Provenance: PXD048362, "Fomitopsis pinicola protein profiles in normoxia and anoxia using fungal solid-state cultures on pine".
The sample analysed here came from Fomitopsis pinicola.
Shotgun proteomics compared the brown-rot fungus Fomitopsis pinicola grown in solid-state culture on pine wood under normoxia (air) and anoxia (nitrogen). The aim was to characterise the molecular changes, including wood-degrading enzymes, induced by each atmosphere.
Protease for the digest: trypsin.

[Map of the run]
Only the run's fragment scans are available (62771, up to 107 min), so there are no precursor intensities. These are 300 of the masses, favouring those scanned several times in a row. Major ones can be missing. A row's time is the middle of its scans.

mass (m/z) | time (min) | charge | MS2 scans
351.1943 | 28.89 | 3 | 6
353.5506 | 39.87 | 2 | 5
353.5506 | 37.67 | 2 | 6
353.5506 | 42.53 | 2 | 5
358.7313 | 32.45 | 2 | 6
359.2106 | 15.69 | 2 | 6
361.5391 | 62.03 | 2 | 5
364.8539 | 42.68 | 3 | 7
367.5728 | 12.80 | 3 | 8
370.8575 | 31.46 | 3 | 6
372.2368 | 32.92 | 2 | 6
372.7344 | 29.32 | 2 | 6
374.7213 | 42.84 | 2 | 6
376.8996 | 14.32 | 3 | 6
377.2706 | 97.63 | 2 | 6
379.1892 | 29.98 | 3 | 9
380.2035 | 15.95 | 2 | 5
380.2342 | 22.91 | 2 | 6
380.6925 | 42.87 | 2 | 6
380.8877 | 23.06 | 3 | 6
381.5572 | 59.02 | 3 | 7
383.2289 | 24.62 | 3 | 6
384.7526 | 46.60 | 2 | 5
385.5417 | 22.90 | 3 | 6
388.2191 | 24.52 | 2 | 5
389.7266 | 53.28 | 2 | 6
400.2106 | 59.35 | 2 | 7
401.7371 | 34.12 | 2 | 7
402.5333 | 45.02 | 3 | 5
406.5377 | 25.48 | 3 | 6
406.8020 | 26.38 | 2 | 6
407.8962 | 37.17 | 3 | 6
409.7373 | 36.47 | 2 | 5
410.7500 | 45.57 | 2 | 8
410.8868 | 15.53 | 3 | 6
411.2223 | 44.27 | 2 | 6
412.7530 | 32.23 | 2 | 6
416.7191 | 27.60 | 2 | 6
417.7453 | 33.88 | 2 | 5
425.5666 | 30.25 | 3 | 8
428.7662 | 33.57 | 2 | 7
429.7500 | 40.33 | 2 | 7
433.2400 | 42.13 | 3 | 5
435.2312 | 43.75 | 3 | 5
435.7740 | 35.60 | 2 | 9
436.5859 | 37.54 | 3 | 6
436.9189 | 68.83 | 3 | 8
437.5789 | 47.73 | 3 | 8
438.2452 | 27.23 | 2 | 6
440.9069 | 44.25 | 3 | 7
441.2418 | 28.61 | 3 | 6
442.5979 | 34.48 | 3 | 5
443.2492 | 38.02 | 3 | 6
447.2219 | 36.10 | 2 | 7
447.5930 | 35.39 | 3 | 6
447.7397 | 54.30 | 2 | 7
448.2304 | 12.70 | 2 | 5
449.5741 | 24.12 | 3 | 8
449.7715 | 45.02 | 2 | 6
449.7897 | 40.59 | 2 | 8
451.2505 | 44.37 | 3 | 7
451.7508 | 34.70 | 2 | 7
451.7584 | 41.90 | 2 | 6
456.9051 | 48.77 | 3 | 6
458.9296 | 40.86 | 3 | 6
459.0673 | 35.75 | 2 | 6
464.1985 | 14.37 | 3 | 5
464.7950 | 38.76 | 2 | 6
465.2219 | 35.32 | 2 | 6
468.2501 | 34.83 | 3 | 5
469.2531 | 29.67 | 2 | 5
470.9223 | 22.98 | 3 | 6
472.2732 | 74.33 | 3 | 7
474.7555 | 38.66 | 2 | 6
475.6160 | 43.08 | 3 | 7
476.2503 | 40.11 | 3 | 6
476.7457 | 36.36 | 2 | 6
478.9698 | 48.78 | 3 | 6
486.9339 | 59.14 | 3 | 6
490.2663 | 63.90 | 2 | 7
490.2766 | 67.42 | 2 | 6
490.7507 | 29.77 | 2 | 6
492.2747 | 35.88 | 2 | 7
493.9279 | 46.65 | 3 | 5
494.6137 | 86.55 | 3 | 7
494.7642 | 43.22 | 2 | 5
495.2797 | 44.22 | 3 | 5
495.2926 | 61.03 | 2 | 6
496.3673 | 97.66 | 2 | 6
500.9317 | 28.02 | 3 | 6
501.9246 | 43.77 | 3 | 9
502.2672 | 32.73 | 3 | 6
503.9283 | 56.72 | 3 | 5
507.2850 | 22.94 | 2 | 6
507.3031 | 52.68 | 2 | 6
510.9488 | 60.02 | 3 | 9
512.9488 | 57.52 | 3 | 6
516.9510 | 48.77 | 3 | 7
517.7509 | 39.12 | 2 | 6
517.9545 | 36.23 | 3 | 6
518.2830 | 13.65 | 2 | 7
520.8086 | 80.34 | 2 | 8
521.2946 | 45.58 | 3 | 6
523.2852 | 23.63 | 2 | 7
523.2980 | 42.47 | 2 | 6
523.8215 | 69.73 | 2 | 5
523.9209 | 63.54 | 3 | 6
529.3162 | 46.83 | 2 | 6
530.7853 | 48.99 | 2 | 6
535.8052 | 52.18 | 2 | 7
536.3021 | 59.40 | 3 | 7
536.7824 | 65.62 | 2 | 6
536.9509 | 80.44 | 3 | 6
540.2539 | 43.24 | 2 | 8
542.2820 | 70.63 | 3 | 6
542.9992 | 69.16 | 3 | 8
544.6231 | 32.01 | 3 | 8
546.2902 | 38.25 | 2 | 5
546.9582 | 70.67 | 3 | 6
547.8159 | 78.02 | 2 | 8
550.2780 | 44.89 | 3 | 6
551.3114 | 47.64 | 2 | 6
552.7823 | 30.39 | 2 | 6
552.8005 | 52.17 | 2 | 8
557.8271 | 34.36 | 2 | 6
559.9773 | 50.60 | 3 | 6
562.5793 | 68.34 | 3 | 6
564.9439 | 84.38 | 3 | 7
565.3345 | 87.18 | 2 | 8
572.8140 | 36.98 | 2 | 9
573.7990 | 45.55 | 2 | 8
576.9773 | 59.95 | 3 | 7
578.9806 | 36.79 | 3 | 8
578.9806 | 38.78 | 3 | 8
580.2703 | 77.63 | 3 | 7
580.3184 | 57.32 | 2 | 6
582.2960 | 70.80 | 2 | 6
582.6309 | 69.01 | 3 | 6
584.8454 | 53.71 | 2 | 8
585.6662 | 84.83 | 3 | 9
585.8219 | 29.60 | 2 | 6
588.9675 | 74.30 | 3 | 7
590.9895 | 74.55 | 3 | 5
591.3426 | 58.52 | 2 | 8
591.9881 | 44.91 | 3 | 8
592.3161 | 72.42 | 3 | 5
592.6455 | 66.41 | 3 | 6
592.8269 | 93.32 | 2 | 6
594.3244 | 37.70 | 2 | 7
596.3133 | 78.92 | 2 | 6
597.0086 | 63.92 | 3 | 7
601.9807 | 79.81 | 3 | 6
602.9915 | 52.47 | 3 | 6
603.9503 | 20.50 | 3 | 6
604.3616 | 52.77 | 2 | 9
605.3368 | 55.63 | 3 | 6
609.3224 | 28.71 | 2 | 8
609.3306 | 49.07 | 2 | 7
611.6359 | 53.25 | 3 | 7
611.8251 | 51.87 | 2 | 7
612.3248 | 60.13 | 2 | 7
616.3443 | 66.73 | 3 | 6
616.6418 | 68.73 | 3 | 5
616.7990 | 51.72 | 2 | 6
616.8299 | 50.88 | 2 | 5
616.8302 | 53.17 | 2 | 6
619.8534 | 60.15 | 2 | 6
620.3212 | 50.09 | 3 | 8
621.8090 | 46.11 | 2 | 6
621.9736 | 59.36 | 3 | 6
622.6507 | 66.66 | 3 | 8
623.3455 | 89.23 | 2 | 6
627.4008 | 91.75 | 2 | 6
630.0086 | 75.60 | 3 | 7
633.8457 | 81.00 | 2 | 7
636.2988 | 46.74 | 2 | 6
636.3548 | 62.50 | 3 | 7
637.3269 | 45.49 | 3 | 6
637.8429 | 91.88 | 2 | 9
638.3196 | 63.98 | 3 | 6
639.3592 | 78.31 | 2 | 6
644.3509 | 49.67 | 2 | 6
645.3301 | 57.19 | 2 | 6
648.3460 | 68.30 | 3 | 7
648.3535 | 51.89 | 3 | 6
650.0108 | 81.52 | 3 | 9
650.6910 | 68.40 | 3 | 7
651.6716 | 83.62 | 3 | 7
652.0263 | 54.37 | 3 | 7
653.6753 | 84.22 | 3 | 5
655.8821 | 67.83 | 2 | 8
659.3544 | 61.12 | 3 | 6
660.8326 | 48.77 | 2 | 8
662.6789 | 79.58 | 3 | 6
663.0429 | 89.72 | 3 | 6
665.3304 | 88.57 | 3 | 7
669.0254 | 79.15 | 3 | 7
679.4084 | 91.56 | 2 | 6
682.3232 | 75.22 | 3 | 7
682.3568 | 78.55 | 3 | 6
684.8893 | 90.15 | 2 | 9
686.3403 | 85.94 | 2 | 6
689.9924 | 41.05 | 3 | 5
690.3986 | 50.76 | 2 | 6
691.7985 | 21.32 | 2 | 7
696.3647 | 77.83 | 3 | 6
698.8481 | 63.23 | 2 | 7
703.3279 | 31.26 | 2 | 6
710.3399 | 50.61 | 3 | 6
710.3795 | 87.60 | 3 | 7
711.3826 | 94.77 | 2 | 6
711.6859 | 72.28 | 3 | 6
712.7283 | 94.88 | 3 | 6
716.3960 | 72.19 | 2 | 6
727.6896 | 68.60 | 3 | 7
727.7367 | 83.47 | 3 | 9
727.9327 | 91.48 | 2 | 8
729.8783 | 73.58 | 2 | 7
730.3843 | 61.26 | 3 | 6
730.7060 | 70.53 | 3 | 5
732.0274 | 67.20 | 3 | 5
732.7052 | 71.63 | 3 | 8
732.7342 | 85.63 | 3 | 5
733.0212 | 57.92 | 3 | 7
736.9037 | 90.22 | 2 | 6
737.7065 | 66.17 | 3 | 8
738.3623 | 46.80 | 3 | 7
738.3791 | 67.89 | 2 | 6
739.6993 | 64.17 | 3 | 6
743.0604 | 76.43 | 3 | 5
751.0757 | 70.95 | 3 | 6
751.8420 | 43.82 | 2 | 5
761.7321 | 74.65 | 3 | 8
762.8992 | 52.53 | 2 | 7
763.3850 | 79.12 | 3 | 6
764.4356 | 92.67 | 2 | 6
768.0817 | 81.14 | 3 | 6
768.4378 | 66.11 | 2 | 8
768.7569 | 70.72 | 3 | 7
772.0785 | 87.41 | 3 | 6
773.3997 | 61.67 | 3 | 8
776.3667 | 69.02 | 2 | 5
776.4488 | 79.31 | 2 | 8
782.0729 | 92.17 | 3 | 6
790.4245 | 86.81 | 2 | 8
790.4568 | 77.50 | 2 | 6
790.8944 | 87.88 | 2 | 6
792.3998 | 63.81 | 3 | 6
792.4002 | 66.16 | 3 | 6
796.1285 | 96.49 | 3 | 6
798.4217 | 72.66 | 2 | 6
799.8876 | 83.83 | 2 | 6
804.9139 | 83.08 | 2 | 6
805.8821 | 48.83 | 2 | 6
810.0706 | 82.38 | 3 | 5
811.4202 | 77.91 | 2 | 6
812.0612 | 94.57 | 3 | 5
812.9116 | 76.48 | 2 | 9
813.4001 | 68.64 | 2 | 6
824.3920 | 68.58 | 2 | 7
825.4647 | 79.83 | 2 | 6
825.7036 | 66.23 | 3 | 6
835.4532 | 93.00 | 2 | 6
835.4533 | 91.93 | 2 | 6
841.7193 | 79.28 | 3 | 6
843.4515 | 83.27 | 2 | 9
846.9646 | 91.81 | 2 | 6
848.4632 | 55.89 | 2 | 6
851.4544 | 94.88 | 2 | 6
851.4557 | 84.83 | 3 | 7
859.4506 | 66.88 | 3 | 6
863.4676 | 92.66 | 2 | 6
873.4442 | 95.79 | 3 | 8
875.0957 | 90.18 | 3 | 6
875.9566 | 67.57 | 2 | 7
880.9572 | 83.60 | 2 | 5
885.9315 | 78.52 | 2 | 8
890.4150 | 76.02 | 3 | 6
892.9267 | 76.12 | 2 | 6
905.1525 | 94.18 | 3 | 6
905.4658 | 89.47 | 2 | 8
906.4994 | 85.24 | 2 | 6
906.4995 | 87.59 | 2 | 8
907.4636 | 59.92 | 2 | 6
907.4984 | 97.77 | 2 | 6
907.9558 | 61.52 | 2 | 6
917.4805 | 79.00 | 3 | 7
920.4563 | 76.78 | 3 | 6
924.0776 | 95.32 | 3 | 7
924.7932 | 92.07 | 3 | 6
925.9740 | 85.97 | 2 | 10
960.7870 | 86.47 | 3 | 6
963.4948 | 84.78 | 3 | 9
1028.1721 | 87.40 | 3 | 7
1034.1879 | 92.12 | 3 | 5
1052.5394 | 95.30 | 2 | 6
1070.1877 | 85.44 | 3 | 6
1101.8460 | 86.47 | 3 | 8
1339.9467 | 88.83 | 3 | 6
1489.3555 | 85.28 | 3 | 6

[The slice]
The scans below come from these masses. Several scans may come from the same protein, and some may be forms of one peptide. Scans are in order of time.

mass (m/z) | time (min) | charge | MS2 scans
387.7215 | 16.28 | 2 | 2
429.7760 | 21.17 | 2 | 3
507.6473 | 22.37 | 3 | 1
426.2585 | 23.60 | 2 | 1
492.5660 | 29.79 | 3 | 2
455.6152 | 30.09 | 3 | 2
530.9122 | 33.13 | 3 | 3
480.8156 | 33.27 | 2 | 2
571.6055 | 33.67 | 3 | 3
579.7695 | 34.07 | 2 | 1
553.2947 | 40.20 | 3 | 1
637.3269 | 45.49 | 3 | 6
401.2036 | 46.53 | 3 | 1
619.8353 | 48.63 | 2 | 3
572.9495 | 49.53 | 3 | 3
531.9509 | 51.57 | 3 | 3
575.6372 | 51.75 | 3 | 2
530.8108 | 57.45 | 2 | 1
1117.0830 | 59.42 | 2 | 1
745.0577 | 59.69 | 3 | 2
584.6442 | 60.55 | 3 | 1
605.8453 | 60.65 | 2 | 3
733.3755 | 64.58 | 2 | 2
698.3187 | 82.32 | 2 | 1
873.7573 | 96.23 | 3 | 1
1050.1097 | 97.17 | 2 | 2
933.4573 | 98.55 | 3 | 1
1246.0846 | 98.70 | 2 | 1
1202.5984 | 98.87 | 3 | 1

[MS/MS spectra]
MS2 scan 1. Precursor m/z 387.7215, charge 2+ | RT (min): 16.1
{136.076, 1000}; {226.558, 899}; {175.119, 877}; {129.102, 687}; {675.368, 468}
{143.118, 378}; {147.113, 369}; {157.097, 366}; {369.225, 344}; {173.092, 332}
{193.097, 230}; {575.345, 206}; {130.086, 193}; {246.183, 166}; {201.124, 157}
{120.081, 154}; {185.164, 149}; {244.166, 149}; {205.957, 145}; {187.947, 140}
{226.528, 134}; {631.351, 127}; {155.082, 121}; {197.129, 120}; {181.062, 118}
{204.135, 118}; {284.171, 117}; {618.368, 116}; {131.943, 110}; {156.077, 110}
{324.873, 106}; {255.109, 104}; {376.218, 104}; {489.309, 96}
Proposed sequence: VGELTAGK
Assignment confidence: near certain, 99%
Not ruled out: n/a
Protein: Carbohydrate kinase PfkB domain-containing protein (FOMPIDRAFT_1040193, S8FRJ3, Fomitopsis schrenkii)
Fragment ions:
* 129.102 = a2
* 130.086 = y1-NH3
* 147.113 = y1
* 157.097 = b2
* 204.135 = y2
* 376.218 = y4
* 489.309 = y5
* 675.368 = y7

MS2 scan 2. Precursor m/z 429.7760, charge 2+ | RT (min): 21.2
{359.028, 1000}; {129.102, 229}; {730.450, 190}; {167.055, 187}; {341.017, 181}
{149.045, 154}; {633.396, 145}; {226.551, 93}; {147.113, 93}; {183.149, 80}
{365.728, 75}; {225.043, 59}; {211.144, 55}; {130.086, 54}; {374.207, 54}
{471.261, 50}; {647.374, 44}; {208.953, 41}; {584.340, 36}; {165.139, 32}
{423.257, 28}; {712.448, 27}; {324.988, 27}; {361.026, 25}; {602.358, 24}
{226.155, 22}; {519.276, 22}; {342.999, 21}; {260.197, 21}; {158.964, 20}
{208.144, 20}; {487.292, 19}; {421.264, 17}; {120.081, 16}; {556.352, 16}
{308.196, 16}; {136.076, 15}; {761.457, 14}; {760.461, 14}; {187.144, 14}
Proposed sequence: KPPLYLK
Assignment confidence: very likely, 95%
Not ruled out: n/a
Protein: Fumarylacetoacetase-like C-terminal domain-containing protein (FOMPIDRAFT_1024504, S8E5Y2, Fomitopsis schrenkii)
Fragment ions:
* 129.102 = y1-H2O
* 130.086 = y1-NH3
* 136.076 = imm Y
* 147.113 = y1
* 208.144 = b2-H2O
* 226.155 = b2
* 260.197 = y2
* 308.196 = PPL internal
* 365.728 = y6(2+)
* 374.207 = PLY internal
* 421.264 = prec-NH3(2+)
* 423.257 = y3
* 471.261 = PPLY internal
* 487.292 = PLYL internal
* 584.340 = PPLYL internal
* 633.396 = y5
* 730.450 = y6

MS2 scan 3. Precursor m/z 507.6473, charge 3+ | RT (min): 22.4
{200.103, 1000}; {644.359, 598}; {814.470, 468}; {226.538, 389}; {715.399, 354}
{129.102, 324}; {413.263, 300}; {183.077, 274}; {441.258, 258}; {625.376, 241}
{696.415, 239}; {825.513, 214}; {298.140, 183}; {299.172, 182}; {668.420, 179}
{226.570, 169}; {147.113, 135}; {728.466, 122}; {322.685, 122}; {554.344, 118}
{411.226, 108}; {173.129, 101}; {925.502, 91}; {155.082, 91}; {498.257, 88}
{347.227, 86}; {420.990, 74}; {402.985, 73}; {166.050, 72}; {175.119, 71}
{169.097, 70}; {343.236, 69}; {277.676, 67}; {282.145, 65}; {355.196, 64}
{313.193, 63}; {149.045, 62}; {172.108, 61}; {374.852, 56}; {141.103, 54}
Proposed sequence: RGQVIAAPGSIKPVK
Assignment confidence: near certain, 99%
Not ruled out: n/a
Protein: Elongation factor Tu (FOMPIDRAFT_1022100, S8G0Q5, Fomitopsis schrenkii)
Fragment ions:
* 129.102 = y1-H2O
* 147.113 = y1
* 277.676 = b5(2+)
* 313.193 = b6(2+)
* 343.236 = y3
* 355.196 = PGSI internal
* 413.263 = y8(2+)
* 441.258 = b4
* 554.344 = b5
* 625.376 = b6
* 668.420 = a7
* 696.415 = b7
* 728.466 = y7
* 825.513 = y8
Probably mixed in: AQVAPAELSK, 2+, precursor 507.29. Ions: b2 200.103, b3 299.172, y3 347.227, y6 644.359, y7 715.399, y8 814.470

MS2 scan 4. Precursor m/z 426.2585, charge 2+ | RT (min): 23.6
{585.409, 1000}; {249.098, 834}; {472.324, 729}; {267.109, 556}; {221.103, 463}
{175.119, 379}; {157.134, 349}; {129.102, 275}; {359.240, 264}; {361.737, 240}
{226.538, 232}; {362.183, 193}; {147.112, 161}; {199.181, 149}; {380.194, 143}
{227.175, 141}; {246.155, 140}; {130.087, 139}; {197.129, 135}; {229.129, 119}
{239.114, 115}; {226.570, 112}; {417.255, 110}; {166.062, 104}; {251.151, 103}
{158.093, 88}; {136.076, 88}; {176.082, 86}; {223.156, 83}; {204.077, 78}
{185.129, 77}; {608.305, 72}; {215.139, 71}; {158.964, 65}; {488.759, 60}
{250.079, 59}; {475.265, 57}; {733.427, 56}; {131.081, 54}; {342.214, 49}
Proposed sequence: EHLLLAR
Assignment confidence: very likely, 95%
Not ruled out: n/a
Protein: Elongation factor Tu (FOMPIDRAFT_1022100, S8G0Q5, Fomitopsis schrenkii)
Fragment ions:
* 157.134 = LA-CO internal
* 158.093 = y1-NH3
* 175.119 = y1
* 185.129 = LA internal
* 199.181 = LL-CO internal
* 223.156 = HL-CO internal
* 227.175 = LL internal
* 229.129 = y2-NH3
* 239.114 = a2
* 246.155 = y2
* 249.098 = b2-H2O
* 251.151 = HL internal
* 267.109 = b2
* 342.214 = y3-NH3
* 359.240 = y3
* 361.737 = y6(2+)
* 362.183 = b3-H2O
* 380.194 = b3
* 417.255 = prec-H2O(2+)
* 472.324 = y4
* 475.265 = b4-H2O
* 585.409 = y5

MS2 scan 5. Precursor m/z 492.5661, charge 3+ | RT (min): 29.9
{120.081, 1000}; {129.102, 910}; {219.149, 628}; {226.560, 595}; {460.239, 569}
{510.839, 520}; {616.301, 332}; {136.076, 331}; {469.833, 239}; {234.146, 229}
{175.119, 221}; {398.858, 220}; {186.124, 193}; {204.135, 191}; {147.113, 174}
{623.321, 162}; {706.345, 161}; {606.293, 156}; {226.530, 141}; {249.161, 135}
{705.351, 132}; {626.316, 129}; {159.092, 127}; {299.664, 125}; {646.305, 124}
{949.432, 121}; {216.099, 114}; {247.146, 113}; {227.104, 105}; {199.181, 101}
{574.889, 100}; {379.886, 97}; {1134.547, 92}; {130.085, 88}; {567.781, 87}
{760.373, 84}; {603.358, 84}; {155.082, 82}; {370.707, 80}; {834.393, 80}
Proposed sequence: MKWPEGTADPESK
Assignment confidence: very likely, 90%
Not ruled out: n/a
Protein: Elongation factor Tu (FOMPIDRAFT_1022100, S8G0Q5, Fomitopsis schrenkii)
Fragment ions:
* 129.102 = y1-H2O
* 130.085 = y1-NH3
* 147.113 = y1
* 159.092 = imm W
* 234.146 = y2
* 460.239 = y4
* 646.305 = y6

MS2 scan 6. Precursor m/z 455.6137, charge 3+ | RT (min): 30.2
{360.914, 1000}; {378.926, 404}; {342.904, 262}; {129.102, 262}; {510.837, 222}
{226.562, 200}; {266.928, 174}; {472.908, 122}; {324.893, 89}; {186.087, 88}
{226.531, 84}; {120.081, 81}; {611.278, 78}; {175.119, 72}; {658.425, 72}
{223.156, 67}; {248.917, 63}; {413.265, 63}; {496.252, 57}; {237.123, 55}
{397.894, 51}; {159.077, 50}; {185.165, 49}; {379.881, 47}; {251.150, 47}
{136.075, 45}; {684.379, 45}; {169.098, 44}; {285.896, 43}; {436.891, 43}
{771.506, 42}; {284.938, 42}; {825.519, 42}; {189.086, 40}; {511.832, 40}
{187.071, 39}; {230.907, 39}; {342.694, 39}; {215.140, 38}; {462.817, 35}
Proposed sequence: unidentified

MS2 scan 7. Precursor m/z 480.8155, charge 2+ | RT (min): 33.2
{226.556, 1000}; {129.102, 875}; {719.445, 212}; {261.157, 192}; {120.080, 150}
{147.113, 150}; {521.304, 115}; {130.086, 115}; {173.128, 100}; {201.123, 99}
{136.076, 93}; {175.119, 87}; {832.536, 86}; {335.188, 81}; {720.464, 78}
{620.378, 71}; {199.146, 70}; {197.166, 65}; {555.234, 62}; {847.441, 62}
Proposed sequence: KLVVFINK
Assignment confidence: near certain, 99%
Not ruled out: n/a
Protein: Elongation factor Tu (FOMPIDRAFT_1022100, S8G0Q5, Fomitopsis schrenkii)
Fragment ions:
* 120.080 = imm F
* 129.102 = y1-H2O
* 130.086 = y1-NH3
* 147.113 = y1
* 261.157 = y2
* 521.304 = y4
* 620.378 = y5
* 719.445 = y6
* 832.536 = y7

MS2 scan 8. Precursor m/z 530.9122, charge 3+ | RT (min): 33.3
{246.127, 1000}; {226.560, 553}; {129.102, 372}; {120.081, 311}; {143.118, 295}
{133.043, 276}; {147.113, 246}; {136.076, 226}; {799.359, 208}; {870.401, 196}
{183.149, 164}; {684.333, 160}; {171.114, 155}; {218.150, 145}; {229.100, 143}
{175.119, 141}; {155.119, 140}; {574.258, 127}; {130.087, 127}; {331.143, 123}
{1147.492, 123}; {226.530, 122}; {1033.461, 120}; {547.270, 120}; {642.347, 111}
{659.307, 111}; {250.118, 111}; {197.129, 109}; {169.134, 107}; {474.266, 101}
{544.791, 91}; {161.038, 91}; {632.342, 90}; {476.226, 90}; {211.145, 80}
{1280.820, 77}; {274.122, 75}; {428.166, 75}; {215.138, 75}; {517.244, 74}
Proposed sequence: C[Carbamidomethyl]LGLNYADHAEEAK
Assignment confidence: near certain, 99%
Not ruled out: n/a
Protein: Fumarylacetoacetase-like C-terminal domain-containing protein (FOMPIDRAFT_1024504, S8E5Y2, Fomitopsis schrenkii)
Fragment ions:
* 129.102 = y1-H2O
* 130.087 = y1-NH3
* 133.043 = a1
* 136.076 = imm Y
* 143.118 = LG-CO internal
* 147.113 = y1
* 171.114 = LG internal
* 218.150 = y2
* 246.127 = a2
* 274.122 = b2
* 331.143 = b3
* 547.270 = y5
* 574.258 = y10(2+)
* 659.307 = y12(2+)
* 684.333 = y6
* 799.359 = y7
* 870.401 = y8
* 1033.461 = y9
* 1147.492 = y10

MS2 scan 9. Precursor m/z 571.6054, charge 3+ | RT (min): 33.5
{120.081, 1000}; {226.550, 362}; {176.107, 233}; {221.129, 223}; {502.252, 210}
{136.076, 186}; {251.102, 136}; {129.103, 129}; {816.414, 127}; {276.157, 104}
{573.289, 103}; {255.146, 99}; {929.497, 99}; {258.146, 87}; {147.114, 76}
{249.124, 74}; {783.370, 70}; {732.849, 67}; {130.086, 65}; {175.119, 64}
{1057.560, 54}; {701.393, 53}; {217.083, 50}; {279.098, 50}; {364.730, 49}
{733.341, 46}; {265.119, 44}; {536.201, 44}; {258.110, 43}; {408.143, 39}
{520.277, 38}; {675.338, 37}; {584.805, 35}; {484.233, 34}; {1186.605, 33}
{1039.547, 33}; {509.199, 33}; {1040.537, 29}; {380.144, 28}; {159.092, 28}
Proposed sequence: FTDYEQIDKAPEEK
Assignment confidence: near certain, 99%
Not ruled out: n/a
Protein: Elongation factor Tu (FOMPIDRAFT_1022100, S8G0Q5, Fomitopsis schrenkii)
Fragment ions:
* 120.081 = imm F
* 129.103 = y1-H2O
* 130.086 = y1-NH3
* 136.076 = imm Y
* 147.114 = y1
* 217.083 = TD internal
* 221.129 = a2
* 249.124 = b2
* 251.102 = DY-CO internal
* 258.110 = EQ internal
* 258.146 = y2-H2O
* 276.157 = y2
* 279.098 = DY internal
* 408.143 = DYE internal
* 502.252 = y4
* 509.199 = b4-H2O
* 520.277 = y9-H2O(2+)
* 536.201 = DYEQ internal
* 573.289 = y5
* 584.805 = y10-H2O(2+)
* 675.338 = y11(2+)
* 701.393 = y6
* 732.849 = y12(2+)
* 783.370 = y13(2+)
* 816.414 = y7
* 929.497 = y8
* 1039.547 = y9-H2O
* 1040.537 = y9-NH3
* 1057.560 = y9
* 1186.605 = y10

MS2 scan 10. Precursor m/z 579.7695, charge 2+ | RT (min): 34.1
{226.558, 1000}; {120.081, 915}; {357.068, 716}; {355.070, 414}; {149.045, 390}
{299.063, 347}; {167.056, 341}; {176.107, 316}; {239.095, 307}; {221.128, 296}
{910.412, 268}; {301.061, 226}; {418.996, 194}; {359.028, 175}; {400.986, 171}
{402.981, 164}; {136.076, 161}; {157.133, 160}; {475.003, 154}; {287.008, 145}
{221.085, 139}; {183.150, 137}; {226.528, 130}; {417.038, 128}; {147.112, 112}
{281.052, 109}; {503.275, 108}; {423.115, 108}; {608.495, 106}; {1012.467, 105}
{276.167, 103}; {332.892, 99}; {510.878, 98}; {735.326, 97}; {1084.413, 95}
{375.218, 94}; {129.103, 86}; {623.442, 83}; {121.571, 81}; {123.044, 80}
Proposed sequence: FTDYEQIDK
Assignment confidence: near certain, 98%
Not ruled out: n/a
Protein: Elongation factor Tu (FOMPIDRAFT_1022100, S8G0Q5, Fomitopsis schrenkii)
Fragment ions:
* 120.081 = imm F
* 129.103 = y1-H2O
* 136.076 = imm Y
* 147.112 = y1
* 221.128 = a2
* 375.218 = y3
* 503.275 = y4
* 910.412 = y7

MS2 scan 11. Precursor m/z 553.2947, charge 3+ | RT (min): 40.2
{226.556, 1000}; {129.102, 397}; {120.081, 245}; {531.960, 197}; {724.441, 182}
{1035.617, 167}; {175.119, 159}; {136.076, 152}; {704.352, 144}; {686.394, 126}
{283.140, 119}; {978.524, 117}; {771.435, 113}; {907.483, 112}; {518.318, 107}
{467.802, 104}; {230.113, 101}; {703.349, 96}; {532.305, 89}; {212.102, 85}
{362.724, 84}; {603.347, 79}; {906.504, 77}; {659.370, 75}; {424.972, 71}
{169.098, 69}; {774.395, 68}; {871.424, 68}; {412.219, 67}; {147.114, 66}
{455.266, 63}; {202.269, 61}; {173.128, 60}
Proposed sequence: unknown

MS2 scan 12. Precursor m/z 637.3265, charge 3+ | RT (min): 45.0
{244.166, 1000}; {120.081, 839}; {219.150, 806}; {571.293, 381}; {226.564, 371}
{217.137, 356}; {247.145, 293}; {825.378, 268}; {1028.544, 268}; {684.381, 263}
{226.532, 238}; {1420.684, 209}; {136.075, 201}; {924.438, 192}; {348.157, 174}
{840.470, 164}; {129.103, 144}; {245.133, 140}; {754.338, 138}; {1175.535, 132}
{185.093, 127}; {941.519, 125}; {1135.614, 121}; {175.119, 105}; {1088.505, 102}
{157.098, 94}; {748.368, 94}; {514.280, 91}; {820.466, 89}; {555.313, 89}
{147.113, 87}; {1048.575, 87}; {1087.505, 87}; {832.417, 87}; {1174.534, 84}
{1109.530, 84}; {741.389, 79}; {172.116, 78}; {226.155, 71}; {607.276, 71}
Proposed sequence: FVATETGNVHLGEPVDPK
Assignment confidence: very likely, 90%
Not ruled out: n/a
Protein: Fumarylacetoacetase-like C-terminal domain-containing protein (FOMPIDRAFT_1024504, S8E5Y2, Fomitopsis schrenkii)
Fragment ions:
* 120.081 = imm F
* 129.103 = y1-H2O
* 147.113 = y1
* 219.150 = a2
* 226.155 = y2-H2O
* 244.166 = y2
* 247.145 = b2
* 555.313 = y5
* 832.417 = y16(2+)

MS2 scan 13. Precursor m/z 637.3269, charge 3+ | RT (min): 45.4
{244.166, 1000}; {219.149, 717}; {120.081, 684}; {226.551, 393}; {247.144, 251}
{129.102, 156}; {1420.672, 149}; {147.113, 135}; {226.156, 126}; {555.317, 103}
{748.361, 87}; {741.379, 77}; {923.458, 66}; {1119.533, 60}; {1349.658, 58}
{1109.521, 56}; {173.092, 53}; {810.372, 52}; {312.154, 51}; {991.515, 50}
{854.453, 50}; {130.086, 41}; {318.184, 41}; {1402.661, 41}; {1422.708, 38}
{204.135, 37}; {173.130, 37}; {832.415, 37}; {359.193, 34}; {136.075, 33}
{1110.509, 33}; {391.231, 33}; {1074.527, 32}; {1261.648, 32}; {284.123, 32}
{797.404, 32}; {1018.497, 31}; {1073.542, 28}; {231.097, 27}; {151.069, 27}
The same precursor as scan 12 and at about the same time. Recurring here: that scan's b2, y1, y2, y5 and y16(2+).
Proposed sequence: FVATETGNVHLGEPVDPK
Assignment confidence: near certain, 99%
Not ruled out: n/a
Protein: Fumarylacetoacetase-like C-terminal domain-containing protein (FOMPIDRAFT_1024504, S8E5Y2, Fomitopsis schrenkii)
Fragment ions:
* 120.081 = imm F
* 129.102 = y1-H2O
* 130.086 = y1-NH3
* 147.113 = y1
* 173.092 = AT internal
* 219.149 = a2
* 226.156 = y2-H2O
* 231.097 = TE internal
* 244.166 = y2
* 247.144 = b2
* 284.123 = GEP internal
* 312.154 = PVD internal
* 318.184 = b3
* 359.193 = y3
* 555.317 = y5
* 741.379 = y7
* 832.415 = y16(2+)
* 854.453 = y8
* 991.515 = y9
* 1073.542 = y10-NH3
* 1261.648 = y12

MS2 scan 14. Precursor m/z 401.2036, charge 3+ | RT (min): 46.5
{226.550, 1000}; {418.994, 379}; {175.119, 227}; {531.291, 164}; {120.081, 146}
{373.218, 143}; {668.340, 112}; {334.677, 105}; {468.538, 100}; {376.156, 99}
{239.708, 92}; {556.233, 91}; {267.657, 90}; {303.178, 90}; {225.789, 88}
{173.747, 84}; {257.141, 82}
Proposed sequence: TDGLFHLDGAR
Assignment confidence: very likely, 90%
Not ruled out: n/a
Protein: Carbohydrate kinase PfkB domain-containing protein (FOMPIDRAFT_1040193, S8FRJ3, Fomitopsis schrenkii)
Fragment ions:
* 120.081 = imm F
* 175.119 = y1
* 257.141 = y5-H2O(2+)
* 303.178 = y3
* 334.677 = y6(2+)
* 531.291 = y5
* 668.340 = y6

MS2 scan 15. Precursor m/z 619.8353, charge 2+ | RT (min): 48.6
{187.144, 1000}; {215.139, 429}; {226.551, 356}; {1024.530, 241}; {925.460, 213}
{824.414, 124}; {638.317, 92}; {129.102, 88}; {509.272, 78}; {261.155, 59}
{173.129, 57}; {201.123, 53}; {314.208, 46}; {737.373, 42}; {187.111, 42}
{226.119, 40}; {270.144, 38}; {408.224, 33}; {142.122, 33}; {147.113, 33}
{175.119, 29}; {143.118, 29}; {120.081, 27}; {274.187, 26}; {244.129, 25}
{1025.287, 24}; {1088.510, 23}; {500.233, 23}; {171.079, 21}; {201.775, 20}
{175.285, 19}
Proposed sequence: TIVTSVETFNK
Assignment confidence: near certain, 99%
Not ruled out: n/a
Protein: Elongation factor Tu (FOMPIDRAFT_1022100, S8G0Q5, Fomitopsis schrenkii)
Fragment ions:
* 120.081 = imm F
* 129.102 = y1-H2O
* 147.113 = y1
* 173.129 = VT-CO internal
* 187.144 = a2
* 201.123 = VT internal
* 215.139 = b2
* 244.129 = y2-NH3
* 261.155 = y2
* 314.208 = b3
* 408.224 = y3
* 509.272 = y4
* 638.317 = y5
* 737.373 = y6
* 824.414 = y7
* 925.460 = y8
* 1024.530 = y9

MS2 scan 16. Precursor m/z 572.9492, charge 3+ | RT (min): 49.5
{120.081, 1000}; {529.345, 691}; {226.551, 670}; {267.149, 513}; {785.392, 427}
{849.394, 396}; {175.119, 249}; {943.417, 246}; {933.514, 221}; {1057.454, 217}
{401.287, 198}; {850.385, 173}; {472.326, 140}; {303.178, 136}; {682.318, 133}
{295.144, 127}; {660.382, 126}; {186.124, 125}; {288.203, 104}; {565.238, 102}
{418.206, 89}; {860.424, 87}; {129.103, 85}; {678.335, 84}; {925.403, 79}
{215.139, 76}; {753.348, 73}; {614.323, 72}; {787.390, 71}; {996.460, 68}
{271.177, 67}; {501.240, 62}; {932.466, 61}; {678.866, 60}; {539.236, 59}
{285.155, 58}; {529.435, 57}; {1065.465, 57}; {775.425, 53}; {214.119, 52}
Proposed sequence: ELDRGEAGDNMGALLR
Assignment confidence: very likely, 90%
Not ruled out: n/a
Protein: Elongation factor Tu (FOMPIDRAFT_1022100, S8G0Q5, Fomitopsis schrenkii)
Fragment ions:
* 175.119 = y1
* 215.139 = a2
* 271.177 = y2-NH3
* 288.203 = y2
* 401.287 = y3
* 472.326 = y4
* 529.345 = y5
* 660.382 = y6
* 682.318 = b6-H2O
* 753.348 = b7-H2O
* 785.392 = y15-H2O(2+)
* 925.403 = b9-H2O
* 943.417 = b9
* 1057.454 = b10
Probably mixed in: FFGNLM[Oxidation]DAGR, 2+, precursor 572.27. Ions: b2 295.144, y3 303.178, y4 418.206, y5 565.238, y9 996.460

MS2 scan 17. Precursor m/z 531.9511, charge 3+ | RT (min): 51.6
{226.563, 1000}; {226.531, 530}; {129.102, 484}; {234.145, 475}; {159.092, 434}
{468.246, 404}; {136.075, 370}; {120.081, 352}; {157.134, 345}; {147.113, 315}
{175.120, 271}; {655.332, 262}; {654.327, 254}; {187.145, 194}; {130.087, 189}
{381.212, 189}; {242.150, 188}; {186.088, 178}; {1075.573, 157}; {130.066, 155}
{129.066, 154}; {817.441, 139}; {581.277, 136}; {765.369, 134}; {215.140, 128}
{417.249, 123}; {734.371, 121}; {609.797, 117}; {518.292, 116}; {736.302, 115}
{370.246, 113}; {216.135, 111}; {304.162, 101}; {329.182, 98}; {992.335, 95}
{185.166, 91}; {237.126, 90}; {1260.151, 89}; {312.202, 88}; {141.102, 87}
Proposed sequence: KLQLSAGGGQWSFSK
Assignment confidence: very likely, 90%
Not ruled out: n/a
Protein: Fumarylacetoacetase-like C-terminal domain-containing protein (FOMPIDRAFT_1024504, S8E5Y2, Fomitopsis schrenkii)
Fragment ions:
* 120.081 = imm F
* 129.102 = y1-H2O
* 130.087 = y1-NH3
* 147.113 = y1
* 159.092 = imm W
* 186.088 = AGG internal
* 216.135 = y2-H2O
* 234.145 = y2
* 329.182 = QLS internal
* 370.246 = b3
* 381.212 = y3
* 468.246 = y4
* 654.327 = y5

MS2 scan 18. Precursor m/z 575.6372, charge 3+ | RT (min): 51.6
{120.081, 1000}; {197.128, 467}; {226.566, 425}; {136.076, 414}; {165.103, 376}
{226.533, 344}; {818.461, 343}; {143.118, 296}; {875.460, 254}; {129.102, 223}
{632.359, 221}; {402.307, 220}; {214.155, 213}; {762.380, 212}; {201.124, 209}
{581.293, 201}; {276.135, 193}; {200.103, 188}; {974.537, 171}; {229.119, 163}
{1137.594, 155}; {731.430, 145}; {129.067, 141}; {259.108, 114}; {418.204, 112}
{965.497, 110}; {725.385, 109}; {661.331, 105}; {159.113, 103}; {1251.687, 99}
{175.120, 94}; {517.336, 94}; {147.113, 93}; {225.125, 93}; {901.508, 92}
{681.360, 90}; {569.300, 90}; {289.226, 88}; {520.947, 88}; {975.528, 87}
Proposed sequence: FQAQIYVLTKDEGGR
Assignment confidence: near certain, 99%
Not ruled out: n/a
Protein: Elongation factor Tu (FOMPIDRAFT_1022100, S8G0Q5, Fomitopsis schrenkii)
Fragment ions:
* 120.081 = imm F
* 136.076 = imm Y
* 175.120 = y1
* 259.108 = b2-NH3
* 276.135 = b2
* 418.204 = y4
* 569.300 = y10(2+)
* 661.331 = y6
* 681.360 = y12-NH3(2+)
* 725.385 = y13(2+)
* 762.380 = y7
* 875.460 = y8
* 974.537 = y9
* 1137.594 = y10

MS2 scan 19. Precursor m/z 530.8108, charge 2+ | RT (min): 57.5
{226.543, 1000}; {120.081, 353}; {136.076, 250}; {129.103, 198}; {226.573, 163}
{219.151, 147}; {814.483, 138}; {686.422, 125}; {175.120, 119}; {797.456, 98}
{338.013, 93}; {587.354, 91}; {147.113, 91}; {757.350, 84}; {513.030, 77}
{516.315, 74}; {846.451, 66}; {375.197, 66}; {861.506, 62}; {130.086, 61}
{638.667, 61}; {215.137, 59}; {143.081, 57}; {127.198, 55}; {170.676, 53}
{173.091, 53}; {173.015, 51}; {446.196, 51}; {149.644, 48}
Proposed sequence: FVQVAEVLR
Assignment confidence: near certain, 99%
Not ruled out: n/a
Protein: Ras GEF (DAEQUDRAFT_700547, A0A165UAV1, Daedalea quercina)
Fragment ions:
* 120.081 = imm F
* 175.120 = y1
* 219.151 = a2
* 516.315 = y4
* 587.354 = y5
* 686.422 = y6
* 797.456 = y7-NH3
* 814.483 = y7

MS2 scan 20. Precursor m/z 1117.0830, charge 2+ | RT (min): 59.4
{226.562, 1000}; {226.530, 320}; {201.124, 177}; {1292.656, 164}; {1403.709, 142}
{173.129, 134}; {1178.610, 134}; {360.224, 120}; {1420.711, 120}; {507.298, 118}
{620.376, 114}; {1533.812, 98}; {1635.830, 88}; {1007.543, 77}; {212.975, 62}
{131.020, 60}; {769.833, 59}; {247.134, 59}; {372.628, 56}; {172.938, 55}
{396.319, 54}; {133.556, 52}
Proposed sequence: TVVNGQTLQNGNTSAQIFNVK
Assignment confidence: very likely, 90%
Not ruled out: n/a
Protein: Fumarylacetoacetase-like C-terminal domain-containing protein (FOMPIDRAFT_1024504, S8E5Y2, Fomitopsis schrenkii)
Fragment ions:
* 173.129 = a2
* 201.124 = b2
* 360.224 = y3
* 507.298 = y4
* 620.376 = y5
* 1007.543 = y9
* 1178.610 = y11
* 1292.656 = y12
* 1403.709 = y13-NH3
* 1420.711 = y13
* 1533.812 = y14

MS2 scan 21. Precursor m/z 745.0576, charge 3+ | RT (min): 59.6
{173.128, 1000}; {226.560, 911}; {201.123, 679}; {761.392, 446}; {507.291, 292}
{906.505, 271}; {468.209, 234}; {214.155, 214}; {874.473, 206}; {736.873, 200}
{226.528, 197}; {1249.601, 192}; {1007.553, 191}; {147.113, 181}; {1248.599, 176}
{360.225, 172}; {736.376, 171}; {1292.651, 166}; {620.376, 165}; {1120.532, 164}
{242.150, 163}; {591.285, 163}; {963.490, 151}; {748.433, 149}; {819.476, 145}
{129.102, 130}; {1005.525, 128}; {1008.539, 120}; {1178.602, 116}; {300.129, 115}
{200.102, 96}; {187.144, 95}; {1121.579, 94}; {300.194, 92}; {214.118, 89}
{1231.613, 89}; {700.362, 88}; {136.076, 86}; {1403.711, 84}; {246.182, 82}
The same neutral mass as scan 20, in a different charge state and at about the same time. Recurring here: that scan's b2, y3, y4, y5, y9, y11 and y12.
Proposed sequence: TVVNGQTLQNGNTSAQIFNVK
Assignment confidence: near certain, 99%
Not ruled out: n/a
Protein: Fumarylacetoacetase-like C-terminal domain-containing protein (FOMPIDRAFT_1024504, S8E5Y2, Fomitopsis schrenkii)
Fragment ions:
* 129.102 = y1-H2O
* 147.113 = y1
* 173.128 = a2
* 200.102 = AQ internal
* 201.123 = b2
* 214.118 = VN internal
* 246.182 = y2
* 300.129 = NGQ internal
* 300.194 = b3
* 360.225 = y3
* 507.291 = y4
* 620.376 = y5
* 700.362 = b7
* 748.433 = y6
* 819.476 = y7
* 906.505 = y8
* 1007.553 = y9
* 1121.579 = y10
* 1178.602 = y11
* 1292.651 = y12
* 1403.711 = y13-NH3
Probably mixed in: QIQDMLGLSSQNR, 2+, precursor 745.37. Ions: b2 242.150, y5 591.285, y7 761.392, y8 874.473, y11 1248.599

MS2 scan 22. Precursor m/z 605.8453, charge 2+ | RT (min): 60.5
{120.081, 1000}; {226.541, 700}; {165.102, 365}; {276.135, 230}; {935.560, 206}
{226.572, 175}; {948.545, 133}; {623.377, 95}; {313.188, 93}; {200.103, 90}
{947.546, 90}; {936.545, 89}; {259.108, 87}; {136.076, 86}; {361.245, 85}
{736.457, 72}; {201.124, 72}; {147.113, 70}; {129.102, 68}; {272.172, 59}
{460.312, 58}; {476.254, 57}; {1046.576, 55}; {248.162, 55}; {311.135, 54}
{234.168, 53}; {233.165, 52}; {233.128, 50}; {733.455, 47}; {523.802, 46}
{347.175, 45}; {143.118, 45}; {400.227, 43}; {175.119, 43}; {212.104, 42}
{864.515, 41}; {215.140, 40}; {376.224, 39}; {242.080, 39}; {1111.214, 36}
Relative to scan 18, this peptide measures about 514.21 Da lighter. Recurring here: scan 18's b2. Shifted by that mass: that scan's y6 to 147.113 (y1 here), y7 to 248.162 (y2 here), y8 to 361.245 (y3 here), y9 to 460.312 (y4 here), y10 to 623.377 (y5 here).
Proposed sequence: FQAQIYVLTK
Assignment confidence: near certain, 99%
Not ruled out: n/a
Protein: Elongation factor Tu (FOMPIDRAFT_1022100, S8G0Q5, Fomitopsis schrenkii)
Fragment ions:
* 120.081 = imm F
* 129.102 = y1-H2O
* 136.076 = imm Y
* 147.113 = y1
* 200.103 = QA internal
* 215.140 = LT internal
* 248.162 = y2
* 259.108 = b2-NH3
* 276.135 = b2
* 313.188 = AQI internal
* 347.175 = b3
* 361.245 = y3
* 376.224 = IYV internal
* 460.312 = y4
* 476.254 = AQIY internal
* 523.802 = y9-NH3(2+)
* 623.377 = y5
* 736.457 = y6
* 864.515 = y7
* 935.560 = y8
* 1046.576 = b9-H2O

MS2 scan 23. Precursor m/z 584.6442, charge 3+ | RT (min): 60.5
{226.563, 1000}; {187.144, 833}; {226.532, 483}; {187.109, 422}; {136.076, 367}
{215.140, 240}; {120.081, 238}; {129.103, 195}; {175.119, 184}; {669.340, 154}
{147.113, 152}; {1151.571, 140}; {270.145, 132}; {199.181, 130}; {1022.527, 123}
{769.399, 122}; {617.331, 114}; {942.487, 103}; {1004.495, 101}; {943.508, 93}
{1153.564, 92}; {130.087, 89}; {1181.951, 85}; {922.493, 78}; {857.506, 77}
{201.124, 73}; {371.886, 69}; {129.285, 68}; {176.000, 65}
Compared with scan 15, the neutral mass is about 513.25 Da heavier. Recurring here: that scan's b2. Moved by the same mass: scan 15's y4 to 1022.527 (y8 here), y5 to 1151.571 (y9 here).
Proposed sequence: TIVTSVETFNKELDR
Assignment confidence: very likely, 90%
Not ruled out: n/a
Protein: Elongation factor Tu (FOMPIDRAFT_1022100, S8G0Q5, Fomitopsis schrenkii)
Fragment ions:
* 120.081 = imm F
* 175.119 = y1
* 187.144 = a2
* 215.140 = b2
* 669.340 = y11(2+)
* 769.399 = y13(2+)
* 1022.527 = y8
* 1151.571 = y9

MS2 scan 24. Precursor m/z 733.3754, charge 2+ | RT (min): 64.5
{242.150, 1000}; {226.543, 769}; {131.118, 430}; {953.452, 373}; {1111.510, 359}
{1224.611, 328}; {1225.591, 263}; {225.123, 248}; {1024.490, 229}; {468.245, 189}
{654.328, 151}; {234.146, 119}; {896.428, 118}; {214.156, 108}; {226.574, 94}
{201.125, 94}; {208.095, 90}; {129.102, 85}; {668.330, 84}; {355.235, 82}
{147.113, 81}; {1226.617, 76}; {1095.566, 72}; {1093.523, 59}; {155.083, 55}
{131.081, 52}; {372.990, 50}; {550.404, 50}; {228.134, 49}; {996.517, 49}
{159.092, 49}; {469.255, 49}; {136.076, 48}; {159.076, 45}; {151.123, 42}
Relative to scan 17, the neutral mass is about 128.10 Da lighter. Recurring here: that scan's y1, y2, y4 and y5. Moved by the same mass: that scan's b3 to 242.150 (b2 here).
Proposed sequence: LQLSAGGGQWSFSK
Assignment confidence: near certain, 99%
Not ruled out: n/a
Protein: Fumarylacetoacetase-like C-terminal domain-containing protein (FOMPIDRAFT_1024504, S8E5Y2, Fomitopsis schrenkii)
Fragment ions:
* 129.102 = y1-H2O
* 131.081 = SA-CO internal
* 147.113 = y1
* 159.076 = SA internal
* 159.092 = imm W
* 201.125 = LS internal
* 214.156 = a2
* 225.123 = b2-NH3
* 234.146 = y2
* 242.150 = b2
* 355.235 = b3
* 468.245 = y4
* 654.328 = y5
* 668.330 = y13-NH3(2+)
* 896.428 = y8
* 953.452 = y9
* 1024.490 = y10
* 1093.523 = y11-H2O
* 1111.510 = y11
* 1224.611 = y12

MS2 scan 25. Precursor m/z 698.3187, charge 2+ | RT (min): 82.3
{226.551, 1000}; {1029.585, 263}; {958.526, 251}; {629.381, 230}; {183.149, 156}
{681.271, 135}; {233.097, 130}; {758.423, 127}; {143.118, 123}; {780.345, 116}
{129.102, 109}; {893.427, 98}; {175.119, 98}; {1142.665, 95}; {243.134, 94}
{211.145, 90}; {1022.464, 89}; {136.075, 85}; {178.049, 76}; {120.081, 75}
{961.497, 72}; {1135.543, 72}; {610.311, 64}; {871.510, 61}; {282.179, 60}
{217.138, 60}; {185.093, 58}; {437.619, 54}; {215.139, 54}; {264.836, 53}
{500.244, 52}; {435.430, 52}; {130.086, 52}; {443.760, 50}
Proposed sequence: EMLELVDMEMR
Assignment confidence: near certain, 99%
Not ruled out: n/a
Protein: Elongation factor Tu (FOMPIDRAFT_1022100, S8G0Q5, Fomitopsis schrenkii)
Fragment ions:
* 175.119 = y1
* 233.097 = a2
* 681.271 = y5
* 780.345 = y6
* 893.427 = y7
* 1022.464 = y8
* 1135.543 = y9

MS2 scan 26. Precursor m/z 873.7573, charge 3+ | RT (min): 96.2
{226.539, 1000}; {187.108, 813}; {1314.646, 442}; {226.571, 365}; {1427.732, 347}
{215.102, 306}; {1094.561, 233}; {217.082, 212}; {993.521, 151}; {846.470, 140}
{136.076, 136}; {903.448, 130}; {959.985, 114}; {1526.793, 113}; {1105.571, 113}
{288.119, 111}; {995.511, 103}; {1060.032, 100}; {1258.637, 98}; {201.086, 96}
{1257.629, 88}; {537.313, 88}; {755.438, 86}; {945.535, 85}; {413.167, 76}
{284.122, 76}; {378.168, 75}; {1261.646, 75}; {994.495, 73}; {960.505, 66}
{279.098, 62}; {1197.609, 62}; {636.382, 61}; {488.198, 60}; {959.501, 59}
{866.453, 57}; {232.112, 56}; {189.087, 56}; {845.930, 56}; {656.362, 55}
Proposed sequence: DVSEAEALDYVLGYTGANDVSFRK
Assignment confidence: very likely, 90%
Not ruled out: n/a
Protein: Fumarylacetoacetase-like C-terminal domain-containing protein (FOMPIDRAFT_1024504, S8E5Y2, Fomitopsis schrenkii)
Fragment ions:
* 136.076 = imm Y
* 187.108 = a2
* 189.087 = SE-CO internal
* 201.086 = EA internal
* 215.102 = b2
* 217.082 = SE internal
* 279.098 = DY internal
* 284.122 = b3-H2O
* 288.119 = SEA internal
* 378.168 = DYV internal
* 413.167 = b4-H2O
* 537.313 = y4
* 636.382 = y5
* 959.501 = y17(2+)
* 993.521 = y9
* 1094.561 = y10
* 1257.629 = y11
* 1258.637 = y11+i
* 1314.646 = y12
* 1427.732 = y13
* 1526.793 = y14
Probably mixed in: VTDGALVVVDC[Carbamidomethyl]VEGVC[Carbamidomethyl]VQTETVLR, 3+, precursor 873.44. Ions: b7 656.362, y7 846.470, y8 945.535, y9 1105.571

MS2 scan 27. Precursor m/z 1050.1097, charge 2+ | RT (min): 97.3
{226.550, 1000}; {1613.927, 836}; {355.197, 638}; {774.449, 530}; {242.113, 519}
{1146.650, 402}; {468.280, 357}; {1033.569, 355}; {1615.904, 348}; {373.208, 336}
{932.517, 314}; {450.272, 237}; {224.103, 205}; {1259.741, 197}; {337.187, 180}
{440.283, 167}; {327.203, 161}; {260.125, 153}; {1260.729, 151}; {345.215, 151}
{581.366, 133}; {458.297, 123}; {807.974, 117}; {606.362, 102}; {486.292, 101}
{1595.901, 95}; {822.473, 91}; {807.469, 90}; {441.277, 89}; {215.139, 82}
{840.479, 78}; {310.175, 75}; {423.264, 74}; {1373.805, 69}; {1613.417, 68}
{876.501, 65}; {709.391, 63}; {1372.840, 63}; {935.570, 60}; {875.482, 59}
Proposed sequence: GTTLLPGSLILTGTPAGVGFVK
Assignment confidence: near certain, 99%
Not ruled out: n/a
Protein: Fumarylacetoacetase-like C-terminal domain-containing protein (FOMPIDRAFT_1024504, S8E5Y2, Fomitopsis schrenkii)
Fragment ions:
* 215.139 = TL internal
* 242.113 = b3-H2O
* 260.125 = b3
* 345.215 = a4
* 355.197 = b4-H2O
* 373.208 = b4
* 450.272 = y4
* 458.297 = a5
* 468.280 = b5-H2O
* 486.292 = b5
* 581.366 = PGSLIL internal
* 606.362 = y6
* 709.391 = b8-H2O
* 774.449 = y8
* 807.469 = y17(2+)
* 807.974 = y17(2+)+i
* 822.473 = b9-H2O
* 840.479 = b9
* 932.517 = y10
* 1033.569 = y11
* 1146.650 = y12
* 1259.741 = y13
* 1595.901 = y17-H2O
* 1613.927 = y17

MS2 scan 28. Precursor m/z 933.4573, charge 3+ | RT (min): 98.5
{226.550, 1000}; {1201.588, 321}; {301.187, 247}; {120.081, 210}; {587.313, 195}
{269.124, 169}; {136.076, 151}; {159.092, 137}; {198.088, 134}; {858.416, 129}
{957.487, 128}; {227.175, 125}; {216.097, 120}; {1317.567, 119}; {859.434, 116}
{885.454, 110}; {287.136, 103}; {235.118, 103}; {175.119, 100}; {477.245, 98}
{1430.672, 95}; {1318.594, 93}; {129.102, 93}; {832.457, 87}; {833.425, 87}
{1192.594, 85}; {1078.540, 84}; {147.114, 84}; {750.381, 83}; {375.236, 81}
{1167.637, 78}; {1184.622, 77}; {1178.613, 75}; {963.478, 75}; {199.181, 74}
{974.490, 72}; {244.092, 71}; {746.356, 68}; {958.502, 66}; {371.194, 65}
Proposed sequence: GGDYMTTYVGGGIGTLANLVVEEEAPGK
Assignment confidence: toss-up, 60%
Not ruled out: n/a
Protein: Fumarylacetoacetase-like C-terminal domain-containing protein (FOMPIDRAFT_1024504, S8E5Y2, Fomitopsis schrenkii), if the peptide is right
Fragment ions:
* 129.102 = y1-H2O
* 136.076 = imm Y
* 147.114 = y1
* 301.187 = y3
* 858.416 = y8
* 957.487 = y9
* 1184.622 = y11

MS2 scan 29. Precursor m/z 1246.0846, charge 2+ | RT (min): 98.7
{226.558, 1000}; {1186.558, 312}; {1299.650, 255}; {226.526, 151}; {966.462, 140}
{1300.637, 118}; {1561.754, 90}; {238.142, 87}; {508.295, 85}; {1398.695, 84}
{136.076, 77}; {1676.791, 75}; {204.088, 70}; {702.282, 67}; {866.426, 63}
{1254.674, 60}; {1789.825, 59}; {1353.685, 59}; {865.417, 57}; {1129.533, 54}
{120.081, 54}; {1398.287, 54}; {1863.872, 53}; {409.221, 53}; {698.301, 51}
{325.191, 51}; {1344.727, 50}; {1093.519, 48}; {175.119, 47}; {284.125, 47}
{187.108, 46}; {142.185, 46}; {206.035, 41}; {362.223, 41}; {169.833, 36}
Compared with scan 26, this peptide measures about 128.10 Da lighter. Shifted by that mass: scan 26's y4 to 409.221 (y3 here), y5 to 508.295 (y4 here), y9 to 865.417 (y8 here), y10 to 966.462 (y9 here), y11 to 1129.533 (y10 here).
Proposed sequence: DVSEAEALDYVLGYTGANDVSFR
Assignment confidence: near certain, 99%
Not ruled out: n/a
Protein: Fumarylacetoacetase-like C-terminal domain-containing protein (FOMPIDRAFT_1024504, S8E5Y2, Fomitopsis schrenkii)
Fragment ions:
* 120.081 = imm F
* 136.076 = imm Y
* 175.119 = y1
* 187.108 = a2
* 284.125 = b3-H2O
* 409.221 = y3
* 508.295 = y4
* 702.282 = b7
* 865.417 = y8
* 866.426 = y8+i
* 966.462 = y9
* 1129.533 = y10
* 1186.558 = y11
* 1299.650 = y12
* 1398.695 = y13
* 1561.754 = y14
* 1676.791 = y15

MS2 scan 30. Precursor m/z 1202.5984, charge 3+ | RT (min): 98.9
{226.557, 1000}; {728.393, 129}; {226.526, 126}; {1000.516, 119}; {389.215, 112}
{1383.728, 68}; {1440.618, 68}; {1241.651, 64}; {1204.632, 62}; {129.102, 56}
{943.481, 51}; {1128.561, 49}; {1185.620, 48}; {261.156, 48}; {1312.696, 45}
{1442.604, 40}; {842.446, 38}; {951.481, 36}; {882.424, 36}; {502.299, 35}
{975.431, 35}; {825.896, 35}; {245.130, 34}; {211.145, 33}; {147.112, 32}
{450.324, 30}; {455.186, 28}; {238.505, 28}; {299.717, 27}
Proposed sequence: DLLGTYNFDGENTPIIMGSALAALQGTNPEIGANK
Assignment confidence: very likely, 90%
Not ruled out: n/a
Protein: Elongation factor Tu (FOMPIDRAFT_1022100, S8G0Q5, Fomitopsis schrenkii)
Fragment ions:
* 129.102 = y1-H2O
* 147.112 = y1
* 261.156 = y2
* 389.215 = y4
* 502.299 = y5
* 728.393 = y7
* 842.446 = y8
* 943.481 = y9
* 1000.516 = y10
* 1128.561 = y11
* 1241.651 = y12
* 1312.696 = y13
* 1383.728 = y14
* 1440.618 = b13

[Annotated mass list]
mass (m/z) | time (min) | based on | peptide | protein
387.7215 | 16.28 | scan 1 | VGELTAGK | Carbohydrate kinase PfkB domain-containing protein (S8FRJ3)
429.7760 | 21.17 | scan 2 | KPPLYLK | Fumarylacetoacetase-like C-terminal domain-containing protein (S8E5Y2)
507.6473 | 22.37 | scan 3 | RGQVIAAPGSIKPVK | Elongation factor Tu (S8G0Q5)
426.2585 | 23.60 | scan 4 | EHLLLAR | Elongation factor Tu (S8G0Q5)
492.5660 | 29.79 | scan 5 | MKWPEGTADPESK | Elongation factor Tu (S8G0Q5)
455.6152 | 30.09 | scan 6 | unlabelled | -
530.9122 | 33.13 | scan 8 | C[Carbamidomethyl]LGLNYADHAEEAK | Fumarylacetoacetase-like C-terminal domain-containing protein (S8E5Y2)
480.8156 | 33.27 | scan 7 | KLVVFINK | Elongation factor Tu (S8G0Q5)
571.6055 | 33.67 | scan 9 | FTDYEQIDKAPEEK | Elongation factor Tu (S8G0Q5)
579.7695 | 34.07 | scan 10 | FTDYEQIDK | Elongation factor Tu (S8G0Q5)
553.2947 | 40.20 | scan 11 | unlabelled | -
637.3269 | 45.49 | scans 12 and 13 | FVATETGNVHLGEPVDPK | Fumarylacetoacetase-like C-terminal domain-containing protein (S8E5Y2)
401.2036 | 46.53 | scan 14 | TDGLFHLDGAR | Carbohydrate kinase PfkB domain-containing protein (S8FRJ3)
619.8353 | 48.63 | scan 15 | TIVTSVETFNK | Elongation factor Tu (S8G0Q5)
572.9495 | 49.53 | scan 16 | ELDRGEAGDNMGALLR | Elongation factor Tu (S8G0Q5)
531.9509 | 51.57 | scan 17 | KLQLSAGGGQWSFSK | Fumarylacetoacetase-like C-terminal domain-containing protein (S8E5Y2)
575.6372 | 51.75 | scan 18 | FQAQIYVLTKDEGGR | Elongation factor Tu (S8G0Q5)
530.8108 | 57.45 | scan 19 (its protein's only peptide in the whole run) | FVQVAEVLR | Ras GEF (A0A165UAV1) (rests on one peptide)
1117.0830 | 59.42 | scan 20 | TVVNGQTLQNGNTSAQIFNVK | Fumarylacetoacetase-like C-terminal domain-containing protein (S8E5Y2)
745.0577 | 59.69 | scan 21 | TVVNGQTLQNGNTSAQIFNVK | Fumarylacetoacetase-like C-terminal domain-containing protein (S8E5Y2)
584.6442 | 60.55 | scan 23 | TIVTSVETFNKELDR | Elongation factor Tu (S8G0Q5)
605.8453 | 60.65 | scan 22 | FQAQIYVLTK | Elongation factor Tu (S8G0Q5)
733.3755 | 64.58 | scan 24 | LQLSAGGGQWSFSK | Fumarylacetoacetase-like C-terminal domain-containing protein (S8E5Y2)
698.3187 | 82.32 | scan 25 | EMLELVDMEMR | Elongation factor Tu (S8G0Q5)
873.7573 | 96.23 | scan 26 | DVSEAEALDYVLGYTGANDVSFRK | Fumarylacetoacetase-like C-terminal domain-containing protein (S8E5Y2)
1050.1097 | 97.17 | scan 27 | GTTLLPGSLILTGTPAGVGFVK | Fumarylacetoacetase-like C-terminal domain-containing protein (S8E5Y2)
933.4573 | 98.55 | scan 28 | GGDYMTTYVGGGIGTLANLVVEEEAPGK (uncertain) | Fumarylacetoacetase-like C-terminal domain-containing protein (S8E5Y2), if the peptide is right
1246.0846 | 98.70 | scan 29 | DVSEAEALDYVLGYTGANDVSFR | Fumarylacetoacetase-like C-terminal domain-containing protein (S8E5Y2)
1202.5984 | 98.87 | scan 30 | DLLGTYNFDGENTPIIMGSALAALQGTNPEIGANK | Elongation factor Tu (S8G0Q5)

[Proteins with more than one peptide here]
- Scans 1 and 14: 2 peptides of Carbohydrate kinase PfkB domain-containing protein (FOMPIDRAFT_1040193, S8FRJ3, Fomitopsis schrenkii). These scans cover residues 308-315 and 473-483 of its 801 residues.
- Scans 2, 8, 12, 13, 17, 20, 21, 24, 26, 27 and 29: 9 peptides of Fumarylacetoacetase-like C-terminal domain-containing protein (FOMPIDRAFT_1024504, S8E5Y2, Fomitopsis schrenkii). These scans cover residues 14-31, 85-98, 152-189, 217-237 and 246-274 of its 305 residues. Scan 28 may belong here too.
- Scans 3, 4, 5, 7, 9, 10, 15, 16, 18, 22, 23, 25 and 30: 13 peptides of Elongation factor Tu (FOMPIDRAFT_1022100, S8G0Q5, Fomitopsis schrenkii). These scans cover residues 105-118, 179-185, 191-198, 206-251, 317-343, 352-366, 368-382 and 405-417 of its 464 residues.